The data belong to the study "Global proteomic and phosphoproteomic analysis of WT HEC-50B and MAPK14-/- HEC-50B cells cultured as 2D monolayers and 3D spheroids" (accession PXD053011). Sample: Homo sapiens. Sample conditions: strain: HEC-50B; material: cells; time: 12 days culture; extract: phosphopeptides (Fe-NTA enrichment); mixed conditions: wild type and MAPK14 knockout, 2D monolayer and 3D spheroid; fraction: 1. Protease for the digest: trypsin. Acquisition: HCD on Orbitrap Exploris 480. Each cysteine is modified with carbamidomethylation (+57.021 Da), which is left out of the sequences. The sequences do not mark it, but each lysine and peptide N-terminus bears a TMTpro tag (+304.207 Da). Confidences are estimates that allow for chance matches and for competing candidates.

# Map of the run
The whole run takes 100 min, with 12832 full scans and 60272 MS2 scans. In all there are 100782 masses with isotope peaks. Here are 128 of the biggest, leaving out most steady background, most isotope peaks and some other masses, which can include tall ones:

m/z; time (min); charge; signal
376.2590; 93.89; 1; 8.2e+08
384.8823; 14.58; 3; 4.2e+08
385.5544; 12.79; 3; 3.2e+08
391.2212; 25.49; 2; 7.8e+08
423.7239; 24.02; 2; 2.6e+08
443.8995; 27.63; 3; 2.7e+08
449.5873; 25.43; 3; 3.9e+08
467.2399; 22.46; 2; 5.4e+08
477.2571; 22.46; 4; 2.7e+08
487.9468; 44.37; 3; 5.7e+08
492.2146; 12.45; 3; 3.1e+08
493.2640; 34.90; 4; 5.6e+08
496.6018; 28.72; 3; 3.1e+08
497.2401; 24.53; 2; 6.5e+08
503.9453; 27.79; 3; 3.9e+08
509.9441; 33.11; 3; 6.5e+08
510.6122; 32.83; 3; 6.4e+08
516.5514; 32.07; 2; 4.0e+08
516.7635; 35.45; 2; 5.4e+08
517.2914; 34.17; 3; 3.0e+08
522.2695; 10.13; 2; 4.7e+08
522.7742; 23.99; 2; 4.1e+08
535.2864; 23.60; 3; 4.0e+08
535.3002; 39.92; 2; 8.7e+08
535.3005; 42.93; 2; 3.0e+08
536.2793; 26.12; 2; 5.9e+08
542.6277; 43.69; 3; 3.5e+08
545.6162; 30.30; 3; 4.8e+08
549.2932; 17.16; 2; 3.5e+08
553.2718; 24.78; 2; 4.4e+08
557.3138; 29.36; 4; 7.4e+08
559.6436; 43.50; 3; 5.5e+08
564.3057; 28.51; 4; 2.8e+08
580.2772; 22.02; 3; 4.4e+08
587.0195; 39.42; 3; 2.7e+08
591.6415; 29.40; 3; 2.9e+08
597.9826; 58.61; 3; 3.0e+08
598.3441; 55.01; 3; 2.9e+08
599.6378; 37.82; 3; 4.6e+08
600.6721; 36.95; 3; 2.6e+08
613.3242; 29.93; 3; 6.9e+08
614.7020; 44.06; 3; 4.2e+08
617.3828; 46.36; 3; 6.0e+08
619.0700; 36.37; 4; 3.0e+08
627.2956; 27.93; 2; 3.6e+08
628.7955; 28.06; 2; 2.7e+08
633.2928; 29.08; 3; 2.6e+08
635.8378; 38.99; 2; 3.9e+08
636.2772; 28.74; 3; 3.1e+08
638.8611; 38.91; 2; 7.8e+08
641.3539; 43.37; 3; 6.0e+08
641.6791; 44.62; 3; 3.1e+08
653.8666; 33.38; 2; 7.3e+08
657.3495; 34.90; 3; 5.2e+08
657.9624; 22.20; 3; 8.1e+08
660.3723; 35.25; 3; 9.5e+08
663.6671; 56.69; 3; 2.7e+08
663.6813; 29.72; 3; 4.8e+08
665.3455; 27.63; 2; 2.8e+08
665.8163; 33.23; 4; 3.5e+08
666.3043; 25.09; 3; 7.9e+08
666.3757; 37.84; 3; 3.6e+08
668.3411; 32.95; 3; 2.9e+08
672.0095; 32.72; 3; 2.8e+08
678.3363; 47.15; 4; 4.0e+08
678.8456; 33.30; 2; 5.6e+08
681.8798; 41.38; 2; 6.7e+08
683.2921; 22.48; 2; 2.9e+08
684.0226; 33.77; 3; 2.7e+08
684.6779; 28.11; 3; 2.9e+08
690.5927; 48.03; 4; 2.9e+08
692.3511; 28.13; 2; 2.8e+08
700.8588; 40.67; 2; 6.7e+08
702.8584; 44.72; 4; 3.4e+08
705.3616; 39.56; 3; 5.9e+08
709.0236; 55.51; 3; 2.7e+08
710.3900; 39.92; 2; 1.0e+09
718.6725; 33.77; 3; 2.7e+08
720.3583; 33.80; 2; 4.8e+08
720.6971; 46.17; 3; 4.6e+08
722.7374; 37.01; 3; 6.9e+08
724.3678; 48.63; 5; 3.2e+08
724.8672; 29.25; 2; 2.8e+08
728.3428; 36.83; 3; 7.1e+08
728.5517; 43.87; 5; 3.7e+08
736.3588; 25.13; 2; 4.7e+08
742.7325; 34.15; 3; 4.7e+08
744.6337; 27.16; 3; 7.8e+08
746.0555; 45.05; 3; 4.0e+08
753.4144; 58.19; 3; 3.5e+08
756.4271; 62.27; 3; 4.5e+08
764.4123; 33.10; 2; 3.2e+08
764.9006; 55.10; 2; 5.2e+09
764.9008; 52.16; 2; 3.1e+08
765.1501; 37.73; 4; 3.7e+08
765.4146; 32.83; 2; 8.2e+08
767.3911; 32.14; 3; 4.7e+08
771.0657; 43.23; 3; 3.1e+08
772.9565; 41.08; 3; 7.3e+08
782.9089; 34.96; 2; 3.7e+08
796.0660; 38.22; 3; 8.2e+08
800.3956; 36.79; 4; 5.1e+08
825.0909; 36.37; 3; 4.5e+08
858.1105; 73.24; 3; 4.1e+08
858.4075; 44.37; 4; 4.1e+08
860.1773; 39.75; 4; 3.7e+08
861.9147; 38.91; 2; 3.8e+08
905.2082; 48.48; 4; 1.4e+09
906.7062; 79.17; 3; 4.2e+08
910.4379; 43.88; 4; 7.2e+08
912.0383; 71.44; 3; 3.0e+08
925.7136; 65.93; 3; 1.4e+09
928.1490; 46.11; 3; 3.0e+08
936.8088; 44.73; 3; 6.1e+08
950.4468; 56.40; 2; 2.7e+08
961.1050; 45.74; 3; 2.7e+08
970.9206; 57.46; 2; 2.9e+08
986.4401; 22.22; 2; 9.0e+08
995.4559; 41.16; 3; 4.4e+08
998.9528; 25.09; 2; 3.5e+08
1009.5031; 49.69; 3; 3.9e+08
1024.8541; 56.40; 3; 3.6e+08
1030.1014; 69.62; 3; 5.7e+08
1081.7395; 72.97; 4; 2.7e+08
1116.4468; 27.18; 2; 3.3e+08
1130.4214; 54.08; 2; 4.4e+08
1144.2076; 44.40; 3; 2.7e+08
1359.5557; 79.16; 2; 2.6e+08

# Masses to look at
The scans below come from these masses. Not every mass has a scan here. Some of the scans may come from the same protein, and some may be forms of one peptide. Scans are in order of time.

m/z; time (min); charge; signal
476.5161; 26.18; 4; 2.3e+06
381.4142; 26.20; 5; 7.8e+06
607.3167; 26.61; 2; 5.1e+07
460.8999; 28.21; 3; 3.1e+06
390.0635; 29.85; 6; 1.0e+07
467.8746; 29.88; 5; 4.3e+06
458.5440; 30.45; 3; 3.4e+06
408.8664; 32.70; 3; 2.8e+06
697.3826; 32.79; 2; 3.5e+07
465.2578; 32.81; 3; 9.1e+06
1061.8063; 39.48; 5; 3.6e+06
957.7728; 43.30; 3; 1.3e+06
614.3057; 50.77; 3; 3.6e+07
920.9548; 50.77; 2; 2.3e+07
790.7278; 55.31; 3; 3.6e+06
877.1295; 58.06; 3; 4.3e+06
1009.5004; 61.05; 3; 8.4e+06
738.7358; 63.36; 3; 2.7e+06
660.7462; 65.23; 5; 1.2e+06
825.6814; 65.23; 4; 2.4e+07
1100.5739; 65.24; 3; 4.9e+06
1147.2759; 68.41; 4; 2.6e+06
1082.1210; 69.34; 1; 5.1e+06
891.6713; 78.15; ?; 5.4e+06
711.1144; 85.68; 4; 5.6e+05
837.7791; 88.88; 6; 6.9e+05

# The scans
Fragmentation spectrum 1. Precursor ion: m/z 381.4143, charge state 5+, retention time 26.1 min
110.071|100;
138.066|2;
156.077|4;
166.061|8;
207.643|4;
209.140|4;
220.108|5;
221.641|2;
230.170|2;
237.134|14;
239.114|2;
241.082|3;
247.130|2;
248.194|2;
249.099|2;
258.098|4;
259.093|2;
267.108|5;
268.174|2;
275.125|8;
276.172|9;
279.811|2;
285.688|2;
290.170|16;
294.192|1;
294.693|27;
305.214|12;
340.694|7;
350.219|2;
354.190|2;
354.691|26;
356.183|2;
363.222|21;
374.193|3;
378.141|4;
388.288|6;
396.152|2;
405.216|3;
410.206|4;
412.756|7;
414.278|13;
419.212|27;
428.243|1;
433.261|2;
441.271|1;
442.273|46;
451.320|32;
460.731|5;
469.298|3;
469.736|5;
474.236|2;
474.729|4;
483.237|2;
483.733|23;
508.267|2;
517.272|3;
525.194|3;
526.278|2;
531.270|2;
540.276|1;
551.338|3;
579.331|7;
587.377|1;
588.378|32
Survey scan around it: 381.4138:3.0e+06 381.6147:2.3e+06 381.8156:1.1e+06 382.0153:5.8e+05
Identified fragments:
ion	m/z
y1 +K	451.320
y2 +H	588.378
y2^2	294.693
y3^2 +H	363.222
y4^2 +V	412.756
y5^2 +I	469.298
b1 +H	442.273
b1^2	221.641
b2 +H	579.331
b2^2	290.170
b3^2 +E	354.691
b4^2 +E	419.212
b4^3	279.811
b5^2 +E	483.733
b6^2 +I	540.276
b4-H2O^2	410.206
b5-H2O^2	474.729
b6-H2O^2	531.270
a1	414.278
a2	551.338
int. VH-CO	209.140
int. VH	237.134
int. HE-CO	239.114
int. EE-H2O	241.082
int. HH-CO	247.130
int. HE-H2O	249.099
int. EE	259.093
int. HE	267.108
int. HH	275.125
int. IVH	350.219
int. VHH	374.193
int. HEE-H2O	378.141
int. HEE	396.152
int. HEEE	525.194
H immonium	110.071
cleaved tag	305.214
Top candidate: HHEEEIVHHK, very high
From: ATPase inhibitor, mitochondrial (ATP5IF1, Q9UII2)

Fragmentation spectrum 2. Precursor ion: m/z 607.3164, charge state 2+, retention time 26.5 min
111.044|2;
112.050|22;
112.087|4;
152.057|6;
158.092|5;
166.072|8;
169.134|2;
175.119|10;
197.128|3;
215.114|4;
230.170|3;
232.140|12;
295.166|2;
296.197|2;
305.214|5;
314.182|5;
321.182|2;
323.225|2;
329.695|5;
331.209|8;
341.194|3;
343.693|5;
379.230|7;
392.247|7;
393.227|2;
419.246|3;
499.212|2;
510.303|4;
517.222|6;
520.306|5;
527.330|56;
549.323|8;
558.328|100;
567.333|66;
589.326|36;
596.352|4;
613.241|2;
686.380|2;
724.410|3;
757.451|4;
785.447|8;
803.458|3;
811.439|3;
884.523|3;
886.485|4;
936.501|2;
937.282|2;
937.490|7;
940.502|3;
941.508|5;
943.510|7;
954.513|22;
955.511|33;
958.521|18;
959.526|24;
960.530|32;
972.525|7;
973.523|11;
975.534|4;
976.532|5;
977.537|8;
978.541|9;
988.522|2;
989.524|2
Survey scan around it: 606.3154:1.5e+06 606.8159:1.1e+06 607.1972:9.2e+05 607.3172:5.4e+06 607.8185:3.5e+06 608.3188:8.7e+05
Identified fragments:
ion	m/z
y1 +R	175.119
y2 +G	232.140
y3 +V	331.209
y5 +PV	527.330
b1 +S	392.247
b2 +Q	520.306
y1-NH3	158.092
y2-NH3	215.114
y3-NH3	314.182
y5-NH3	510.303
y6-H3PO4	596.352
y7-H3PO4	724.410
b3-H3PO4	589.326
b4-H3PO4	686.380
b5-H3PO4	785.447
b6-H3PO4	884.523
parent-H3PO4^2	558.328
int. PV-CO	169.134
int. PV	197.128
int. PVV	296.197
R-NH3 immonium	112.087
cleaved tag	305.214
Top candidate: SQS(+79.97)PVVGR, very high
From: Arf-GAP domain and FG repeat-containing protein 1 (AGFG1, P52594)

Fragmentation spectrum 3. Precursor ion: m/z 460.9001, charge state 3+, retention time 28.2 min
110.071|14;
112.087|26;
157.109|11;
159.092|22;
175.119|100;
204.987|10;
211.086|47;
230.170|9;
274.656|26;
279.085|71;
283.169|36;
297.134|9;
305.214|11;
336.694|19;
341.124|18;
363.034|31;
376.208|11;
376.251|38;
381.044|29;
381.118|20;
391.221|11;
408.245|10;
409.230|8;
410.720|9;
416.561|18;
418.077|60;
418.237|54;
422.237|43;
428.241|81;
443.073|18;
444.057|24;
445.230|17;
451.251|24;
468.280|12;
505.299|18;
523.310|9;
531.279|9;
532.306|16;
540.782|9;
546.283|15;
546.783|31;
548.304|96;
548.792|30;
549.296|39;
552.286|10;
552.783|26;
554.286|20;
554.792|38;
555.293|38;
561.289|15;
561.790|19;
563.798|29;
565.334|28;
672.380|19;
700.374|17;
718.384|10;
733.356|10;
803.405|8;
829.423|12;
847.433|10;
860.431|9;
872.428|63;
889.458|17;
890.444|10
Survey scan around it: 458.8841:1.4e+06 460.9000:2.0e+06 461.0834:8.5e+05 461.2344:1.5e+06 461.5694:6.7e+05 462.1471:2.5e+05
Identified fragments:
ion	m/z
y1 +R	175.119
y3 +HR	468.280
y4 +P	565.334
y4^2	283.169
y5^2 +W	376.208
b1 +A	376.251
y1-H2O	157.109
y3-NH3	451.251
y4-NH3	548.304
y4-NH3^2	274.656
y6-H3PO4^2	410.720
b3-H3PO4	532.306
b4-H3PO4	718.384
parent-H3PO4^3	428.241
int. PHR	391.221
H immonium	110.071
R-NH3 immonium	112.087
W immonium	159.092
cleaved tag	305.214
Top candidate: ASS(+79.97)WPHRR, moderate / AS(+79.97)SWPHRR, very low
From: Rho guanine nucleotide exchange factor 5 (ARHGEF5, Q12774)

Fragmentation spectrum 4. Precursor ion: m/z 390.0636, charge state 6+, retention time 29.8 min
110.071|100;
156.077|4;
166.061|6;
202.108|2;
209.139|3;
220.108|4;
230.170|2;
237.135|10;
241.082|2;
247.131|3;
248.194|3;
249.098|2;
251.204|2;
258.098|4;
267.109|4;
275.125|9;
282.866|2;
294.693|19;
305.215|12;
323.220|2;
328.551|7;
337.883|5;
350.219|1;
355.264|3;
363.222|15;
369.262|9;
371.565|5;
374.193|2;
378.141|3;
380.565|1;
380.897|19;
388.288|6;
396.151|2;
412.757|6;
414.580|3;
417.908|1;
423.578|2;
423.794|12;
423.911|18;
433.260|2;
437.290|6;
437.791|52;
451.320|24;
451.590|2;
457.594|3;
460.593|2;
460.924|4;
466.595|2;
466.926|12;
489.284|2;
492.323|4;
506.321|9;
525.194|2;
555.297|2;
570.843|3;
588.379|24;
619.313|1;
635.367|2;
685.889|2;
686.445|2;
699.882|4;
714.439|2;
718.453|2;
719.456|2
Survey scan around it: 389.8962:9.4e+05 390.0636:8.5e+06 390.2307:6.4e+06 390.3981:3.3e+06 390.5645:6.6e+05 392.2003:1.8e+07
Relative to scan 1, this peptide measures about 432.30 Da heavier. Recurring here: that scan's y1, y2, y2^2, y3^2 and y4^2. Shifted by that mass, divided by the ion's charge: that scan's b1^2 to 437.791 (b2^2 here), b2^2 to 506.321 (b3^2 here), b3^2 to 570.843 (b4^2 here), b4^2 to 635.367 (b5^2 here), b4^3 to 423.911 (b5^3 here).
Identified fragments:
ion	m/z
y1 +K	451.320
y2 +H	588.379
y2^2	294.693
y3^2 +H	363.222
y4^2 +V	412.757
b1^2 +K	369.262
b2^2 +H	437.791
b3^2 +H	506.321
b3^3	337.883
b4^2 +E	570.843
b4^3	380.897
b5^2 +E	635.367
b5^3	423.911
b6^2 +E	699.882
b6^3	466.926
int. VH-CO	209.139
int. VH	237.135
int. HH-CO	247.131
int. HE-H2O	249.098
int. HE	267.109
int. HH	275.125
int. IVH	350.219
int. VHH	374.193
int. HEE-H2O	378.141
int. HEE	396.151
int. HEEE	525.194
H immonium	110.071
cleaved tag	305.215
Top candidate: KHHEEEIVHHK, very high
From: ATPase inhibitor, mitochondrial (ATP5IF1, Q9UII2)

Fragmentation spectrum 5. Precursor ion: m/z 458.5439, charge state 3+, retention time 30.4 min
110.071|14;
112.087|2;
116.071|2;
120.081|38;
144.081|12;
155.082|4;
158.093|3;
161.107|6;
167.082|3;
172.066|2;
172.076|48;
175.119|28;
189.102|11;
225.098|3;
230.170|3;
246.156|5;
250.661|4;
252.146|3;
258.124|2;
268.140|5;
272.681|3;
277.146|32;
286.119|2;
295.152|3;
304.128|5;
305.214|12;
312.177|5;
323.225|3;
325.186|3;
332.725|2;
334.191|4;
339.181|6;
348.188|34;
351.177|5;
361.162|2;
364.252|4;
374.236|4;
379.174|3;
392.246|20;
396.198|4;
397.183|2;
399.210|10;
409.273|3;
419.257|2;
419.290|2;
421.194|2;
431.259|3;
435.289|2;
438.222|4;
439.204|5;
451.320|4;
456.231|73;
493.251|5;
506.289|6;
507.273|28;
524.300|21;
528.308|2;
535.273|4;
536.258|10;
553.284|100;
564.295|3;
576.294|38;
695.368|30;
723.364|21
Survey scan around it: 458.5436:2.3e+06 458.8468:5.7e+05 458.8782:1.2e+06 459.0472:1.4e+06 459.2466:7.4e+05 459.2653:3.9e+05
Identified fragments:
ion	m/z
y1 +R	175.119
y2 +H	312.177
y3 +S	399.210
y4 +G	456.231
y5 +P	553.284
y5^2	277.146
b1 +S	392.246
b2 +D	507.273
y1-NH3	158.093
y2-NH3	295.152
y4-H2O	438.222
y4-NH3	439.204
y5-H2O	535.273
y5-NH3	536.258
y5-H2O^2	268.140
b3-H3PO4	576.294
b4-H3PO4	723.364
a1	364.252
int. PG	155.082
int. SH	225.098
int. PGSH	379.174
H immonium	110.071
R-NH3 immonium	112.087
F immonium	120.081
cleaved tag	305.214
Top candidate: SDS(+79.97)FPGSHR, very high
From: Rho guanine nucleotide exchange factor 5 (ARHGEF5, Q12774)

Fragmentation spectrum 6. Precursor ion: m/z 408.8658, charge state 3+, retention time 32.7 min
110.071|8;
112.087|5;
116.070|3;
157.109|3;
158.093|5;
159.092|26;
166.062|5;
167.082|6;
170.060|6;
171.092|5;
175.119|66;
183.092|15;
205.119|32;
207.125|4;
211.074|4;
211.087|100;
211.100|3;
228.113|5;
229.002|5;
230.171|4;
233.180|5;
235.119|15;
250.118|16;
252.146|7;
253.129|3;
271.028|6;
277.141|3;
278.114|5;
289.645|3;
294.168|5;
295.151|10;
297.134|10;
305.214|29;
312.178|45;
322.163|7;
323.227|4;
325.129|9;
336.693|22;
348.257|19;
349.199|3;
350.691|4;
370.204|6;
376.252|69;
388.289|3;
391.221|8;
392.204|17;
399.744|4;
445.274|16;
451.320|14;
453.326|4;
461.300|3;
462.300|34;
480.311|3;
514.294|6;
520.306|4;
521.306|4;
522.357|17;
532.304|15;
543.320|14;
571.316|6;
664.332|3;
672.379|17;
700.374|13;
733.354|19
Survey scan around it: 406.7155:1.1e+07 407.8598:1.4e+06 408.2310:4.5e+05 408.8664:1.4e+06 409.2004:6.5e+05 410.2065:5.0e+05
Identified fragments:
ion	m/z
y1 +R	175.119
y2 +H	312.178
y3^2 +P	205.119
b1 +A	376.252
y1-H2O	157.109
y1-NH3	158.093
y2-H2O	294.168
y2-NH3	295.151
y3-H2O	391.221
y3-NH3	392.204
y4-NH3^2	289.645
y5-H2O	664.332
b2-H3PO4	445.274
b3-H3PO4	532.304
a1	348.257
H immonium	110.071
R-NH3 immonium	112.087
W immonium	159.092
cleaved tag	305.214
Top candidate: AS(+79.97)SWPHR, low / ASS(+79.97)WPHR, low
From: Rho guanine nucleotide exchange factor 5 (ARHGEF5, Q12774)

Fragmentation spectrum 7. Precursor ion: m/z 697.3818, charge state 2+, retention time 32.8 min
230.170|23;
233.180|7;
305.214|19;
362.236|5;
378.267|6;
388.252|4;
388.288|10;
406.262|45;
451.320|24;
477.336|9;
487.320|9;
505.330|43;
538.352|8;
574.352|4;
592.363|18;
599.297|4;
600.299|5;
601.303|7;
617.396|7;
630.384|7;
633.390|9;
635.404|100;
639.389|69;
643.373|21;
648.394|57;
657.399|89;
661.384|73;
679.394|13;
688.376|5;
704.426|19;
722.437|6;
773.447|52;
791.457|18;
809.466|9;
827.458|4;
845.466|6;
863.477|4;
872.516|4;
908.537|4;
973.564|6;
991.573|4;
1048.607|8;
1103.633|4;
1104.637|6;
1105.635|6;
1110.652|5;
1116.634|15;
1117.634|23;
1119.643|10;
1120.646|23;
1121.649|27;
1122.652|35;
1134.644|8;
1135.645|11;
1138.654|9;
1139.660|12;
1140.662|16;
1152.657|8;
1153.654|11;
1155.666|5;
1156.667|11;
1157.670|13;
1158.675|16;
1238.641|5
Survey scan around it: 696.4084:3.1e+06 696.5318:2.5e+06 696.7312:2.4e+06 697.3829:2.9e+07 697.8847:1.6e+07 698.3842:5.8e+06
Identified fragments:
ion	m/z
y1 +K	451.320
y2 +S	538.352
y3 +P	635.404
b1 +T	406.262
b2 +V	505.330
b3 +S	592.363
y3-H2O	617.396
y4-H3PO4	704.426
y5-H3PO4	791.457
b2-H2O	487.320
b3-H2O	574.352
b4-H3PO4	661.384
b6-H3PO4	845.466
a1	378.267
a2	477.336
parent-H3PO4^2	648.394
parent-H2O^2	688.376
cleaved tag	305.214
Top candidate: TVSS(+79.97)PSK, high
From: OTU domain-containing protein 4 (OTUD4, Q01804)

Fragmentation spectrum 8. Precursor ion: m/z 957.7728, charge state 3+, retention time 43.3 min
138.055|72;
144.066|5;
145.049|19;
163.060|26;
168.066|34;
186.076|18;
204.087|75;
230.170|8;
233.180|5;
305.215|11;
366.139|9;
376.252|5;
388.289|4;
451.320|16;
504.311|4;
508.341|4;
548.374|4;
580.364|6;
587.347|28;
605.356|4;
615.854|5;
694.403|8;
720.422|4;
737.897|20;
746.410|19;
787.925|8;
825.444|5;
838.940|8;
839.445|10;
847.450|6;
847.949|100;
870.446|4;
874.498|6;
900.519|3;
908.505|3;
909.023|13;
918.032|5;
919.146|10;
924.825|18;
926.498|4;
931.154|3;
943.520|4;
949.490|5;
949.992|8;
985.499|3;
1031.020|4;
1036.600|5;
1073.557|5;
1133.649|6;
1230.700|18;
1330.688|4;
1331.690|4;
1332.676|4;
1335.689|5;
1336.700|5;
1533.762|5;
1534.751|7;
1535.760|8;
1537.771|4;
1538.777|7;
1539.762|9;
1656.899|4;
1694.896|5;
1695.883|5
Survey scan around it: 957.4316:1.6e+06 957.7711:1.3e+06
Identified fragments:
ion	m/z
y1 +K	451.320
y2 +E	580.364
y3 +N	694.403
y4 +M	825.444
y5 +T	926.498
y6 +F	1073.557
HexNAc fragment oxonium	138.055
HexNAc fragment oxonium	144.066
HexNAc-2H2O oxonium	168.066
HexNAc-H2O oxonium	186.076
HexNAc oxonium	204.087
HexHexNAc oxonium	366.139
Y0^2	746.410
Y1^2	847.949
Y2^2	949.490
Y1	1694.896
cleaved tag	305.215
Y2^2+i	949.992
Top candidate: N(+1378.48)FTMNEK isolated at M+1, high
From: Gamma-glutamyl hydrolase (GGH, Q92820)

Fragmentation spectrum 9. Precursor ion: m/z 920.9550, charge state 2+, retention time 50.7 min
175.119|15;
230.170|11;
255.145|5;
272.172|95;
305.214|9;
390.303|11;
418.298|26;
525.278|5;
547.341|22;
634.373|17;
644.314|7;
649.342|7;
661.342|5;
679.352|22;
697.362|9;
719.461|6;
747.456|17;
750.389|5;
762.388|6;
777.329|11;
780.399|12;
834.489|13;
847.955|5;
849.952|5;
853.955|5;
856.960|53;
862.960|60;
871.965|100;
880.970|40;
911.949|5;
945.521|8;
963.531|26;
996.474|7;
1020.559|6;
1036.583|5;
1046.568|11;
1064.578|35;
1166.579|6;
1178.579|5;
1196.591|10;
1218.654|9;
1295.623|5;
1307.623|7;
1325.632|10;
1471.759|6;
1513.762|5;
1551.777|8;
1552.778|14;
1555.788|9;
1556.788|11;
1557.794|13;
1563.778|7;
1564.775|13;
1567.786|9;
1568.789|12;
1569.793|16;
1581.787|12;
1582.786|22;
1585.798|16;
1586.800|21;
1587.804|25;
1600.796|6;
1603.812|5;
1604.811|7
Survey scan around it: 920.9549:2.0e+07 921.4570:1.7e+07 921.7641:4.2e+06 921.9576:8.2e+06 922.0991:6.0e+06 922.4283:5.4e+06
Identified fragments:
ion	m/z
y1 +R	175.119
y2 +P	272.172
y7	777.329
b1 +L	418.298
b2 +E	547.341
b3 +S	634.373
b4 +L	747.456
b5 +S	834.489
b6 +E	963.531
b7 +T	1064.578
b9 +PG	1218.654
y2-NH3	255.145
y5-H3PO4	525.278
y7-H3PO4	679.352
y8-H3PO4	780.399
y10-H3PO4	996.474
y12-H3PO4	1196.591
y13-H3PO4	1325.632
b6-H2O	945.521
b7-H2O	1046.568
b12-H3PO4	1471.759
a1	390.303
a4	719.461
a7	1036.583
parent-H3PO4^2	871.965
parent-H2O^2	911.949
cleaved tag	305.214
Top candidate: LESLSETPGPSS(+79.97)PR, high / LESLSETPGPS(+79.97)SPR, very low
From: Rho guanine nucleotide exchange factor 5 (ARHGEF5, Q12774)

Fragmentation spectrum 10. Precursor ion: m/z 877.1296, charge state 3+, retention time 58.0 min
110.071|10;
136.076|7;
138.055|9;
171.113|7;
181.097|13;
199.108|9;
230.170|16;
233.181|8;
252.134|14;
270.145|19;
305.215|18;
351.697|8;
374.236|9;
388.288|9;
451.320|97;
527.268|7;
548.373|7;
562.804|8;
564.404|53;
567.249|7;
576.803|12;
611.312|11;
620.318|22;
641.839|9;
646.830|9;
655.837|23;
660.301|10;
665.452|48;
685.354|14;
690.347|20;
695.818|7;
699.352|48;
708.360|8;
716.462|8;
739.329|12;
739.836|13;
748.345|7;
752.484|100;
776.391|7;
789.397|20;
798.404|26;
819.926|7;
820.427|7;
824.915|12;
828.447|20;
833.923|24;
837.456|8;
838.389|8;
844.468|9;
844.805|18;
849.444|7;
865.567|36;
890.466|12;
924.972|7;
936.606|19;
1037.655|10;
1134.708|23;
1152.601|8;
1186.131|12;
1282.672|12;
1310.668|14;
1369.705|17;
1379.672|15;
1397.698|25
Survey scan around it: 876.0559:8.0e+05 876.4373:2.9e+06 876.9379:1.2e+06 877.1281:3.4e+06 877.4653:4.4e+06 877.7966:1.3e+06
Identified fragments:
ion	m/z
y1 +K	451.320
y2 +L	564.404
y3 +T	665.452
y4 +S	752.484
y5 +L	865.567
y6 +A	936.606
y7 +T	1037.655
y8 +P	1134.708
b11^2	748.345
b4-H3PO4^2	351.697
b7-H3PO4^2	527.268
b7-H2O^2	567.249
b8-H3PO4	1152.601
b8-H3PO4^2	576.803
b9-H3PO4^2	620.318
b9-H2O^2	660.301
b10-H3PO4	1310.668
b10-H3PO4^2	655.837
b10-H2O^2	695.818
b11-H3PO4	1397.698
b11-H3PO4^2	699.352
b11-H2O^2	739.329
b13-H3PO4^2	798.404
b13-H2O^2	838.389
b14-H3PO4^2	833.923
b15-H3PO4^2	890.466
parent-H3PO4^3	844.468
int. PT-CO	171.113
int. PT-H2O	181.097
int. PT	199.108
int. PTA-H2O	252.134
int. PTA	270.145
Y immonium	136.076
cleaved tag	305.215
b11-H2O^2+i	739.836
parent-H3PO4^3+i	844.805
Top candidate: S(+79.97)GRDYSTVSASPTALSTLK, high / SGRDYS(+79.97)TVSASPTALSTLK, very low
From: Rho guanine nucleotide exchange factor 5 (ARHGEF5, Q12774)

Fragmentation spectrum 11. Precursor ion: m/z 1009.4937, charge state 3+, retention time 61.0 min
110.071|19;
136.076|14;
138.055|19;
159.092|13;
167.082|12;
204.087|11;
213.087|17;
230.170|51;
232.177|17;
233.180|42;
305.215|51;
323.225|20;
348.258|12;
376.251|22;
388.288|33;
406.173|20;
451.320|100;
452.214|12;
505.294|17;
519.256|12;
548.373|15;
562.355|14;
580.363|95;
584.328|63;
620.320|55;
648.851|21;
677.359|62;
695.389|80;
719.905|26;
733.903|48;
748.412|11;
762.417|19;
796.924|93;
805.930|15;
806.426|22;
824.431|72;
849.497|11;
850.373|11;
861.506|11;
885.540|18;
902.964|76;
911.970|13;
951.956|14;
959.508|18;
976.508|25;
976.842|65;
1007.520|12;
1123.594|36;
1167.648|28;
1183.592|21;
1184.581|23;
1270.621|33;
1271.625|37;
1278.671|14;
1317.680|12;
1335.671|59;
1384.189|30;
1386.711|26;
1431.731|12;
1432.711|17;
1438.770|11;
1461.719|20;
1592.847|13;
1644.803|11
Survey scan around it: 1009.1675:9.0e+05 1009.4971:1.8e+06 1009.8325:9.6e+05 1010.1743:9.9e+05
Identified fragments:
ion	m/z
y1 +K	451.320
y2 +E	580.363
y3 +D	695.389
y4 +E	824.431
y6 +IW	1123.594
y8 +PD	1335.671
b1 +A	376.251
b2 +E	505.294
b3 +D	620.320
b5 +KD	1167.648
b5^2	584.328
b6^2 +E	648.851
b7^2 +G	677.359
b8^2 +I	733.903
b9^2 +G	762.417
b12^2 +S(+79.97)PD	951.956
y2-H2O	562.355
y4-H2O	806.426
y10-H3PO4	1461.719
b6-H2O	1278.671
b10-H3PO4	1592.847
b10-H3PO4^2	796.924
b12-H3PO4^2	902.964
b13-H3PO4^2	959.508
a1	348.258
parent-H3PO4^3	976.508
int. PD	213.087
W immonium	159.092
cleaved tag	305.215
parent-H3PO4^3+i	976.842
Top candidate: AEDKDEGIGS(+79.97)PDIWEDEK isolated at M+1, high
From: Transcription factor AP-4 (TFAP4, Q01664)

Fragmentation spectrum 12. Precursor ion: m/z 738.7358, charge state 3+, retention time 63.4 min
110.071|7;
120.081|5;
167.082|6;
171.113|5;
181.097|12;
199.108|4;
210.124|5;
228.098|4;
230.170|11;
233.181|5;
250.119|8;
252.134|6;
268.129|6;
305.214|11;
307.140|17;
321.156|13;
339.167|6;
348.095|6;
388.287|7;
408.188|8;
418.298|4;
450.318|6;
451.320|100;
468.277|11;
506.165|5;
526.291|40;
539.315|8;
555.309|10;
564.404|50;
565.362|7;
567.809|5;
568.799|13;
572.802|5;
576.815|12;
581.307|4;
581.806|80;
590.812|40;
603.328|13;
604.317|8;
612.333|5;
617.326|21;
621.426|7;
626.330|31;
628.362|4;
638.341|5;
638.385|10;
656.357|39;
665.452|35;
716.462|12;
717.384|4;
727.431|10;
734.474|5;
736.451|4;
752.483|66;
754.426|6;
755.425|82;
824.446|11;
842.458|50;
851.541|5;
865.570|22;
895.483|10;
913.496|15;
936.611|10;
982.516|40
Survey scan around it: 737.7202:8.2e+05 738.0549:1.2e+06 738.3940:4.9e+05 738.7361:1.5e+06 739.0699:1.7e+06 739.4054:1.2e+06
Compared with scan 10, this peptide measures about 415.18 Da lighter. Recurring here: that scan's y1, y2, y3, y4, y5 and y6.
Identified fragments:
ion	m/z
y1 +K	451.320
y2 +L	564.404
y3 +T	665.452
y4 +S	752.483
y5 +L	865.570
y6 +A	936.611
b1 +Y	468.277
b2 +S	555.309
b3 +T	656.357
b4 +V	755.425
b5 +S	842.458
b6 +A	913.496
y4-H2O	734.474
b3-H2O	638.341
b5-H2O	824.446
b6-H2O	895.483
b7-H3PO4	982.516
a3	628.362
a4	727.431
int. PT-CO	171.113
int. PT-H2O	181.097
int. PT	199.108
cleaved tag	305.214
Top candidate: YSTVSAS(+79.97)PTALSTLK, high
From: Rho guanine nucleotide exchange factor 5 (ARHGEF5, Q12774)

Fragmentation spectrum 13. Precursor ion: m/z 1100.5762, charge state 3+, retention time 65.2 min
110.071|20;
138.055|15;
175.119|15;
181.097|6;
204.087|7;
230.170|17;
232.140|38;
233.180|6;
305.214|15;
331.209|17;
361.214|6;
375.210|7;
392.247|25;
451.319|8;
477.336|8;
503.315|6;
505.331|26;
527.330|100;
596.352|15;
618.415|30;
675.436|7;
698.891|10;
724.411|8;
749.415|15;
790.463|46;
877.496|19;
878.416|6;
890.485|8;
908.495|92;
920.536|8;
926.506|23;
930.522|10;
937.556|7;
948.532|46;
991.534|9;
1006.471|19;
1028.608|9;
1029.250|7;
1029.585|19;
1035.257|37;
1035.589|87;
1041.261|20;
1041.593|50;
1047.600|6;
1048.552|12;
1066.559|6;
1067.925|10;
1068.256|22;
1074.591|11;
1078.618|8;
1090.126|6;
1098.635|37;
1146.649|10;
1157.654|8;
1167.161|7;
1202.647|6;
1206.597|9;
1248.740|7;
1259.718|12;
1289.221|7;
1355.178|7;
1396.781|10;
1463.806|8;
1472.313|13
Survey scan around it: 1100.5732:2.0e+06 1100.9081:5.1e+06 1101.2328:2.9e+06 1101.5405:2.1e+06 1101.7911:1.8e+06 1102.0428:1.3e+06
Against scan 2, this peptide measures about 2086.09 Da heavier. The peaks in common include that scan's b1, y1, y2, y3 and y5.
Identified fragments:
ion	m/z
y1 +R	175.119
y2 +G	232.140
y3 +V	331.209
y5 +PV	527.330
y9	1006.471
b1 +S	392.247
b2 +L	505.331
b3 +L	618.415
b4 +G	675.436
b5 +D	790.463
b6 +S	877.496
b7 +A	948.532
b10 +PTL	1259.718
b11 +H	1396.781
b11^2	698.891
b14^2 +LNK	1028.608
y6-H3PO4	596.352
y7-H3PO4	724.411
y9-H3PO4	908.495
b7-H2O	930.522
b16-H3PO4^2	1098.635
a2	477.336
a7	920.536
H immonium	110.071
cleaved tag	305.214
Top candidate: SLLGDSAPTLHLNKGT(+79.97)PSQS(+79.97)PVVGR, very high
From: Arf-GAP domain and FG repeat-containing protein 1 (AGFG1, P52594)

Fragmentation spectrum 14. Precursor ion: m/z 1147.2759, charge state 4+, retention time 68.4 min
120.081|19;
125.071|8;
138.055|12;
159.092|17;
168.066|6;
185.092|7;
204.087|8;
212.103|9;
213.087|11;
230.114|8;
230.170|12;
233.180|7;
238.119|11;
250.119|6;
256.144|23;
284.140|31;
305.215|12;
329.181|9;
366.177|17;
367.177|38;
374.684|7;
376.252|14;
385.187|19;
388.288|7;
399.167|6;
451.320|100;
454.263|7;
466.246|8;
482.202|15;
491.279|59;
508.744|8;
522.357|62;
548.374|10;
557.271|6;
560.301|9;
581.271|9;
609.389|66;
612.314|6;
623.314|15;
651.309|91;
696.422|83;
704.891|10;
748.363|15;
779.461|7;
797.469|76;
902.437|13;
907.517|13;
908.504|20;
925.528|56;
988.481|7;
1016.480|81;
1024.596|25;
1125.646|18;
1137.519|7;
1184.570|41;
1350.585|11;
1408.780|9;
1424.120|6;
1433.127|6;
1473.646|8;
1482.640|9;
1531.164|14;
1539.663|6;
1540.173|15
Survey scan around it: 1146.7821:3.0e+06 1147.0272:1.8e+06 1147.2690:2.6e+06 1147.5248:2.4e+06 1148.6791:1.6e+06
Identified fragments:
ion	m/z
y1 +K	451.320
y2 +A	522.357
y3 +S	609.389
y4 +S	696.422
y5 +T	797.469
y6 +Q	925.528
y7 +V	1024.596
y8 +T	1125.646
y10 +PW	1408.780
y10^2	704.891
b1 +A	376.252
b2 +D	491.279
b3 +C	651.309
b4 +P	748.363
b6 +PG	902.437
b7 +N	1016.480
b9 +PA	1184.570
y5-H2O	779.461
y6-H2O	907.517
y6-NH3	908.504
y6-H2O^2	454.263
b27-H3PO4^2	1539.663
a3	623.314
a7	988.481
int. PD-CO	185.092
int. NP	212.103
int. PD	213.087
int. QT	230.114
int. PW-CO	256.144
int. PW	284.140
int. TVQ	329.181
int. PPGN	366.177
int. PWT-H2O	367.177
int. PWT	385.187
int. DPW	399.167
int. PWTVQ	612.314
F immonium	120.081
W immonium	159.092
cleaved tag	305.215
b27-H3PO4^2+i	1540.173
Top candidate: ADCPPGNPAPTS(+79.97)NHGPDATEAEEDFVDPWTVQTSSAK isolated at M+2, low / ADCPPGNPAPTSNHGPDAT(+79.97)EAEEDFVDPWTVQTSSAK isolated at M+2, very low / ADCPPGNPAPT(+79.97)SNHGPDATEAEEDFVDPWTVQTSSAK isolated at M+2, very low / ADCPPGNPAPT(+79.97)SN(+0.98)HGPDATEAEEDFVDPWTVQTSSAK isolated at M+1, very low
From: Tryptophan--tRNA ligase, cytoplasmic (WARS1, P23381)

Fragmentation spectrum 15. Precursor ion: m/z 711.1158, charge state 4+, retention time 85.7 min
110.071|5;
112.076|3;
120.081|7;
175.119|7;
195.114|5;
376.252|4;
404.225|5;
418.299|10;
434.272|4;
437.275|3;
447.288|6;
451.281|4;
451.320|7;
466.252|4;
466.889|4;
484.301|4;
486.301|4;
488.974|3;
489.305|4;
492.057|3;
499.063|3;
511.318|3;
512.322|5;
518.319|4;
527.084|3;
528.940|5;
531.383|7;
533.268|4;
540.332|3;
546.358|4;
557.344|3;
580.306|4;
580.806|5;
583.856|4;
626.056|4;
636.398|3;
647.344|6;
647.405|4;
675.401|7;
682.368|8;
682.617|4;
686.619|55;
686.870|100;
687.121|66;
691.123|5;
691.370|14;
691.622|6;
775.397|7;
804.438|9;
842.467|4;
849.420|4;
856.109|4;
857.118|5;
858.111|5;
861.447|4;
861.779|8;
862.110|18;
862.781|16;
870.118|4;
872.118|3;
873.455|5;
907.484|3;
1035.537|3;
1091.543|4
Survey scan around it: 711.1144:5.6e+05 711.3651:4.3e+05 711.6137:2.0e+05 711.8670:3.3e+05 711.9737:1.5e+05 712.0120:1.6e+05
Identified fragments:
ion	m/z
y1 +R	175.119
y4 +AAS	404.225
y5 +E	533.268
y7 +LE	775.397
y8^2 +R	466.252
y10^2 +VE	580.306
b1 +A	376.252
b2 +A	447.288
b3 +V	546.358
b4 +E	675.401
b5 +E	804.438
b13-H3PO4^2	842.467
a4	647.405
parent-H3PO4^4	686.619
int. LLER	512.322
y10^2+i	580.806
parent-H3PO4^4+i	686.870
parent-H3PO4^4+2i	687.121
Top candidate: AAVEELLERAES(+79.97)VERLEEAASR, very high
From: Tubulin-specific chaperone C (TBCC, Q15814)

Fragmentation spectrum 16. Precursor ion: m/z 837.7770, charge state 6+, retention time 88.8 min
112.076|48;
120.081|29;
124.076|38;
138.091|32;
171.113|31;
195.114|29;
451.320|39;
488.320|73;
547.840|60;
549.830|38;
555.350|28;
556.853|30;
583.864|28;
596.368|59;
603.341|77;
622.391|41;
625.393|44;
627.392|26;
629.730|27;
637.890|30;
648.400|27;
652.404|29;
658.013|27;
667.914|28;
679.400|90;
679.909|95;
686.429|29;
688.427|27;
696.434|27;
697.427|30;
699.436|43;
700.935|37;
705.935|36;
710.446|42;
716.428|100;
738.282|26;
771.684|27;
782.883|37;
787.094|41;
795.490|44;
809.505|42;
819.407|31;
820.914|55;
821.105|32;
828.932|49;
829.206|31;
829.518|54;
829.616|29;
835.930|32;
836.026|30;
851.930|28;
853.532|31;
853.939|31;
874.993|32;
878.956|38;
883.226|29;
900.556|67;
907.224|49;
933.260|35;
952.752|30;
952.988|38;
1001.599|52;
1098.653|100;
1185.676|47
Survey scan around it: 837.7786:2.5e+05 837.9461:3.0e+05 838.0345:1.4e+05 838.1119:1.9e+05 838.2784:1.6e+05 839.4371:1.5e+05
Identified fragments:
ion	m/z
y4	488.320
y5 +D	603.341
y6 +I	716.428
y7 +L	829.518
y8 +A	900.556
y9 +T	1001.599
y10 +P	1098.653
y10^2	549.830
y11 +S	1185.676
b4^2	547.840
b5^2 +P	596.368
y13-H2O^2	697.427
b7-H3PO4^2	679.400
Top candidate: VKEEPPS(+79.97)PPQS(+79.97)PRVEEASPGRPSSVDTLLSPTALIDSILR isolated at M+1, very low / VKEEPPS(+79.97)PPQSPRVEEAS(+79.97)PGRPSSVDTLLSPTALIDSILR isolated at M+1, very low / VKEEPPS(+79.97)PPQSPRVEEASPGRPSSVDTLLS(+79.97)PTALIDSILR isolated at M+1, very low / VKEEPPS(+79.97)PPQSPRVEEASPGRPSS(+79.97)VDTLLSPTALIDSILR isolated at M+1, very low
From: Heat shock factor protein 1 (HSF1, Q00613), if the peptide is right

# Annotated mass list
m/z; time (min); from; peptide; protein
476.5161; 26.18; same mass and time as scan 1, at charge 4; HHEEEIVHHK; ATP5IF1
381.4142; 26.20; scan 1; HHEEEIVHHK; ATP5IF1
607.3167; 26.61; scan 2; SQS(+79.97)PVVGR; AGFG1
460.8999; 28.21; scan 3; ASS(+79.97)WPHRR (site uncertain); ARHGEF5
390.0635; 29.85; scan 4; KHHEEEIVHHK; ATP5IF1
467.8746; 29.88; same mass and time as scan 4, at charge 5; KHHEEEIVHHK; ATP5IF1
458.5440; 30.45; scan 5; SDS(+79.97)FPGSHR; ARHGEF5
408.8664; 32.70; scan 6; AS(+79.97)SWPHR (site uncertain); ARHGEF5
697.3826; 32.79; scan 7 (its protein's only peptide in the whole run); TVSS(+79.97)PSK; OTUD4 (rests on one peptide)
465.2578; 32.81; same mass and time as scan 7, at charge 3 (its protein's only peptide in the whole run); TVSS(+79.97)PSK; OTUD4 (rests on one peptide)
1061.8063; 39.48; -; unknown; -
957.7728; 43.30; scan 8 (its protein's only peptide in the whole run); N(+1378.48)FTMNEK isolated at M+1; GGH (rests on one peptide)
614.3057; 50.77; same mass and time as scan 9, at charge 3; LESLSETPGPSS(+79.97)PR (site uncertain); ARHGEF5
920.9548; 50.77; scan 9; LESLSETPGPSS(+79.97)PR (site uncertain); ARHGEF5
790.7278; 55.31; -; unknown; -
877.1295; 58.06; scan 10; S(+79.97)GRDYSTVSASPTALSTLK (site uncertain); ARHGEF5
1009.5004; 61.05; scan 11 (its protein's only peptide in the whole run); AEDKDEGIGS(+79.97)PDIWEDEK isolated at M+1; TFAP4 (rests on one peptide)
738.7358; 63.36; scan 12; YSTVSAS(+79.97)PTALSTLK; ARHGEF5
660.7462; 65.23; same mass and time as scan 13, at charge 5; SLLGDSAPTLHLNKGT(+79.97)PSQS(+79.97)PVVGR; AGFG1
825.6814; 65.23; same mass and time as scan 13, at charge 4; SLLGDSAPTLHLNKGT(+79.97)PSQS(+79.97)PVVGR; AGFG1
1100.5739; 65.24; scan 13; SLLGDSAPTLHLNKGT(+79.97)PSQS(+79.97)PVVGR; AGFG1
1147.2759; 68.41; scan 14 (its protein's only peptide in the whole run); ADCPPGNPAPTS(+79.97)NHGPDATEAEEDFVDPWTVQTSSAK isolated at M+2 (modification uncertain); WARS1 (rests on one peptide)
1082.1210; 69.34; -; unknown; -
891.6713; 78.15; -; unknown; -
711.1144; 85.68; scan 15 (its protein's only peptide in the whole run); AAVEELLERAES(+79.97)VERLEEAASR; TBCC (rests on one peptide)
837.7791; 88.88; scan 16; VKEEPPS(+79.97)PPQS(+79.97)PRVEEASPGRPSSVDTLLSPTALIDSILR isolated at M+1 (only a guess); HSF1, if the peptide is right

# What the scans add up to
- Scans 1 and 4: 2 peptides of ATPase inhibitor, mitochondrial (ATP5IF1, Q9UII2). These scans cover residues 72-82 of its 106 residues.
- Scans 2 and 13: 2 peptides of Arf-GAP domain and FG repeat-containing protein 1 (AGFG1, P52594). These scans cover residues 162-186 of its 562 residues.
- Scans 3, 5, 6, 9, 10 and 12: 6 peptides of Rho guanine nucleotide exchange factor 5 (ARHGEF5, Q12774). These scans cover residues 604-612, 652-670, 1002-1009 and 1115-1128 of its 1597 residues.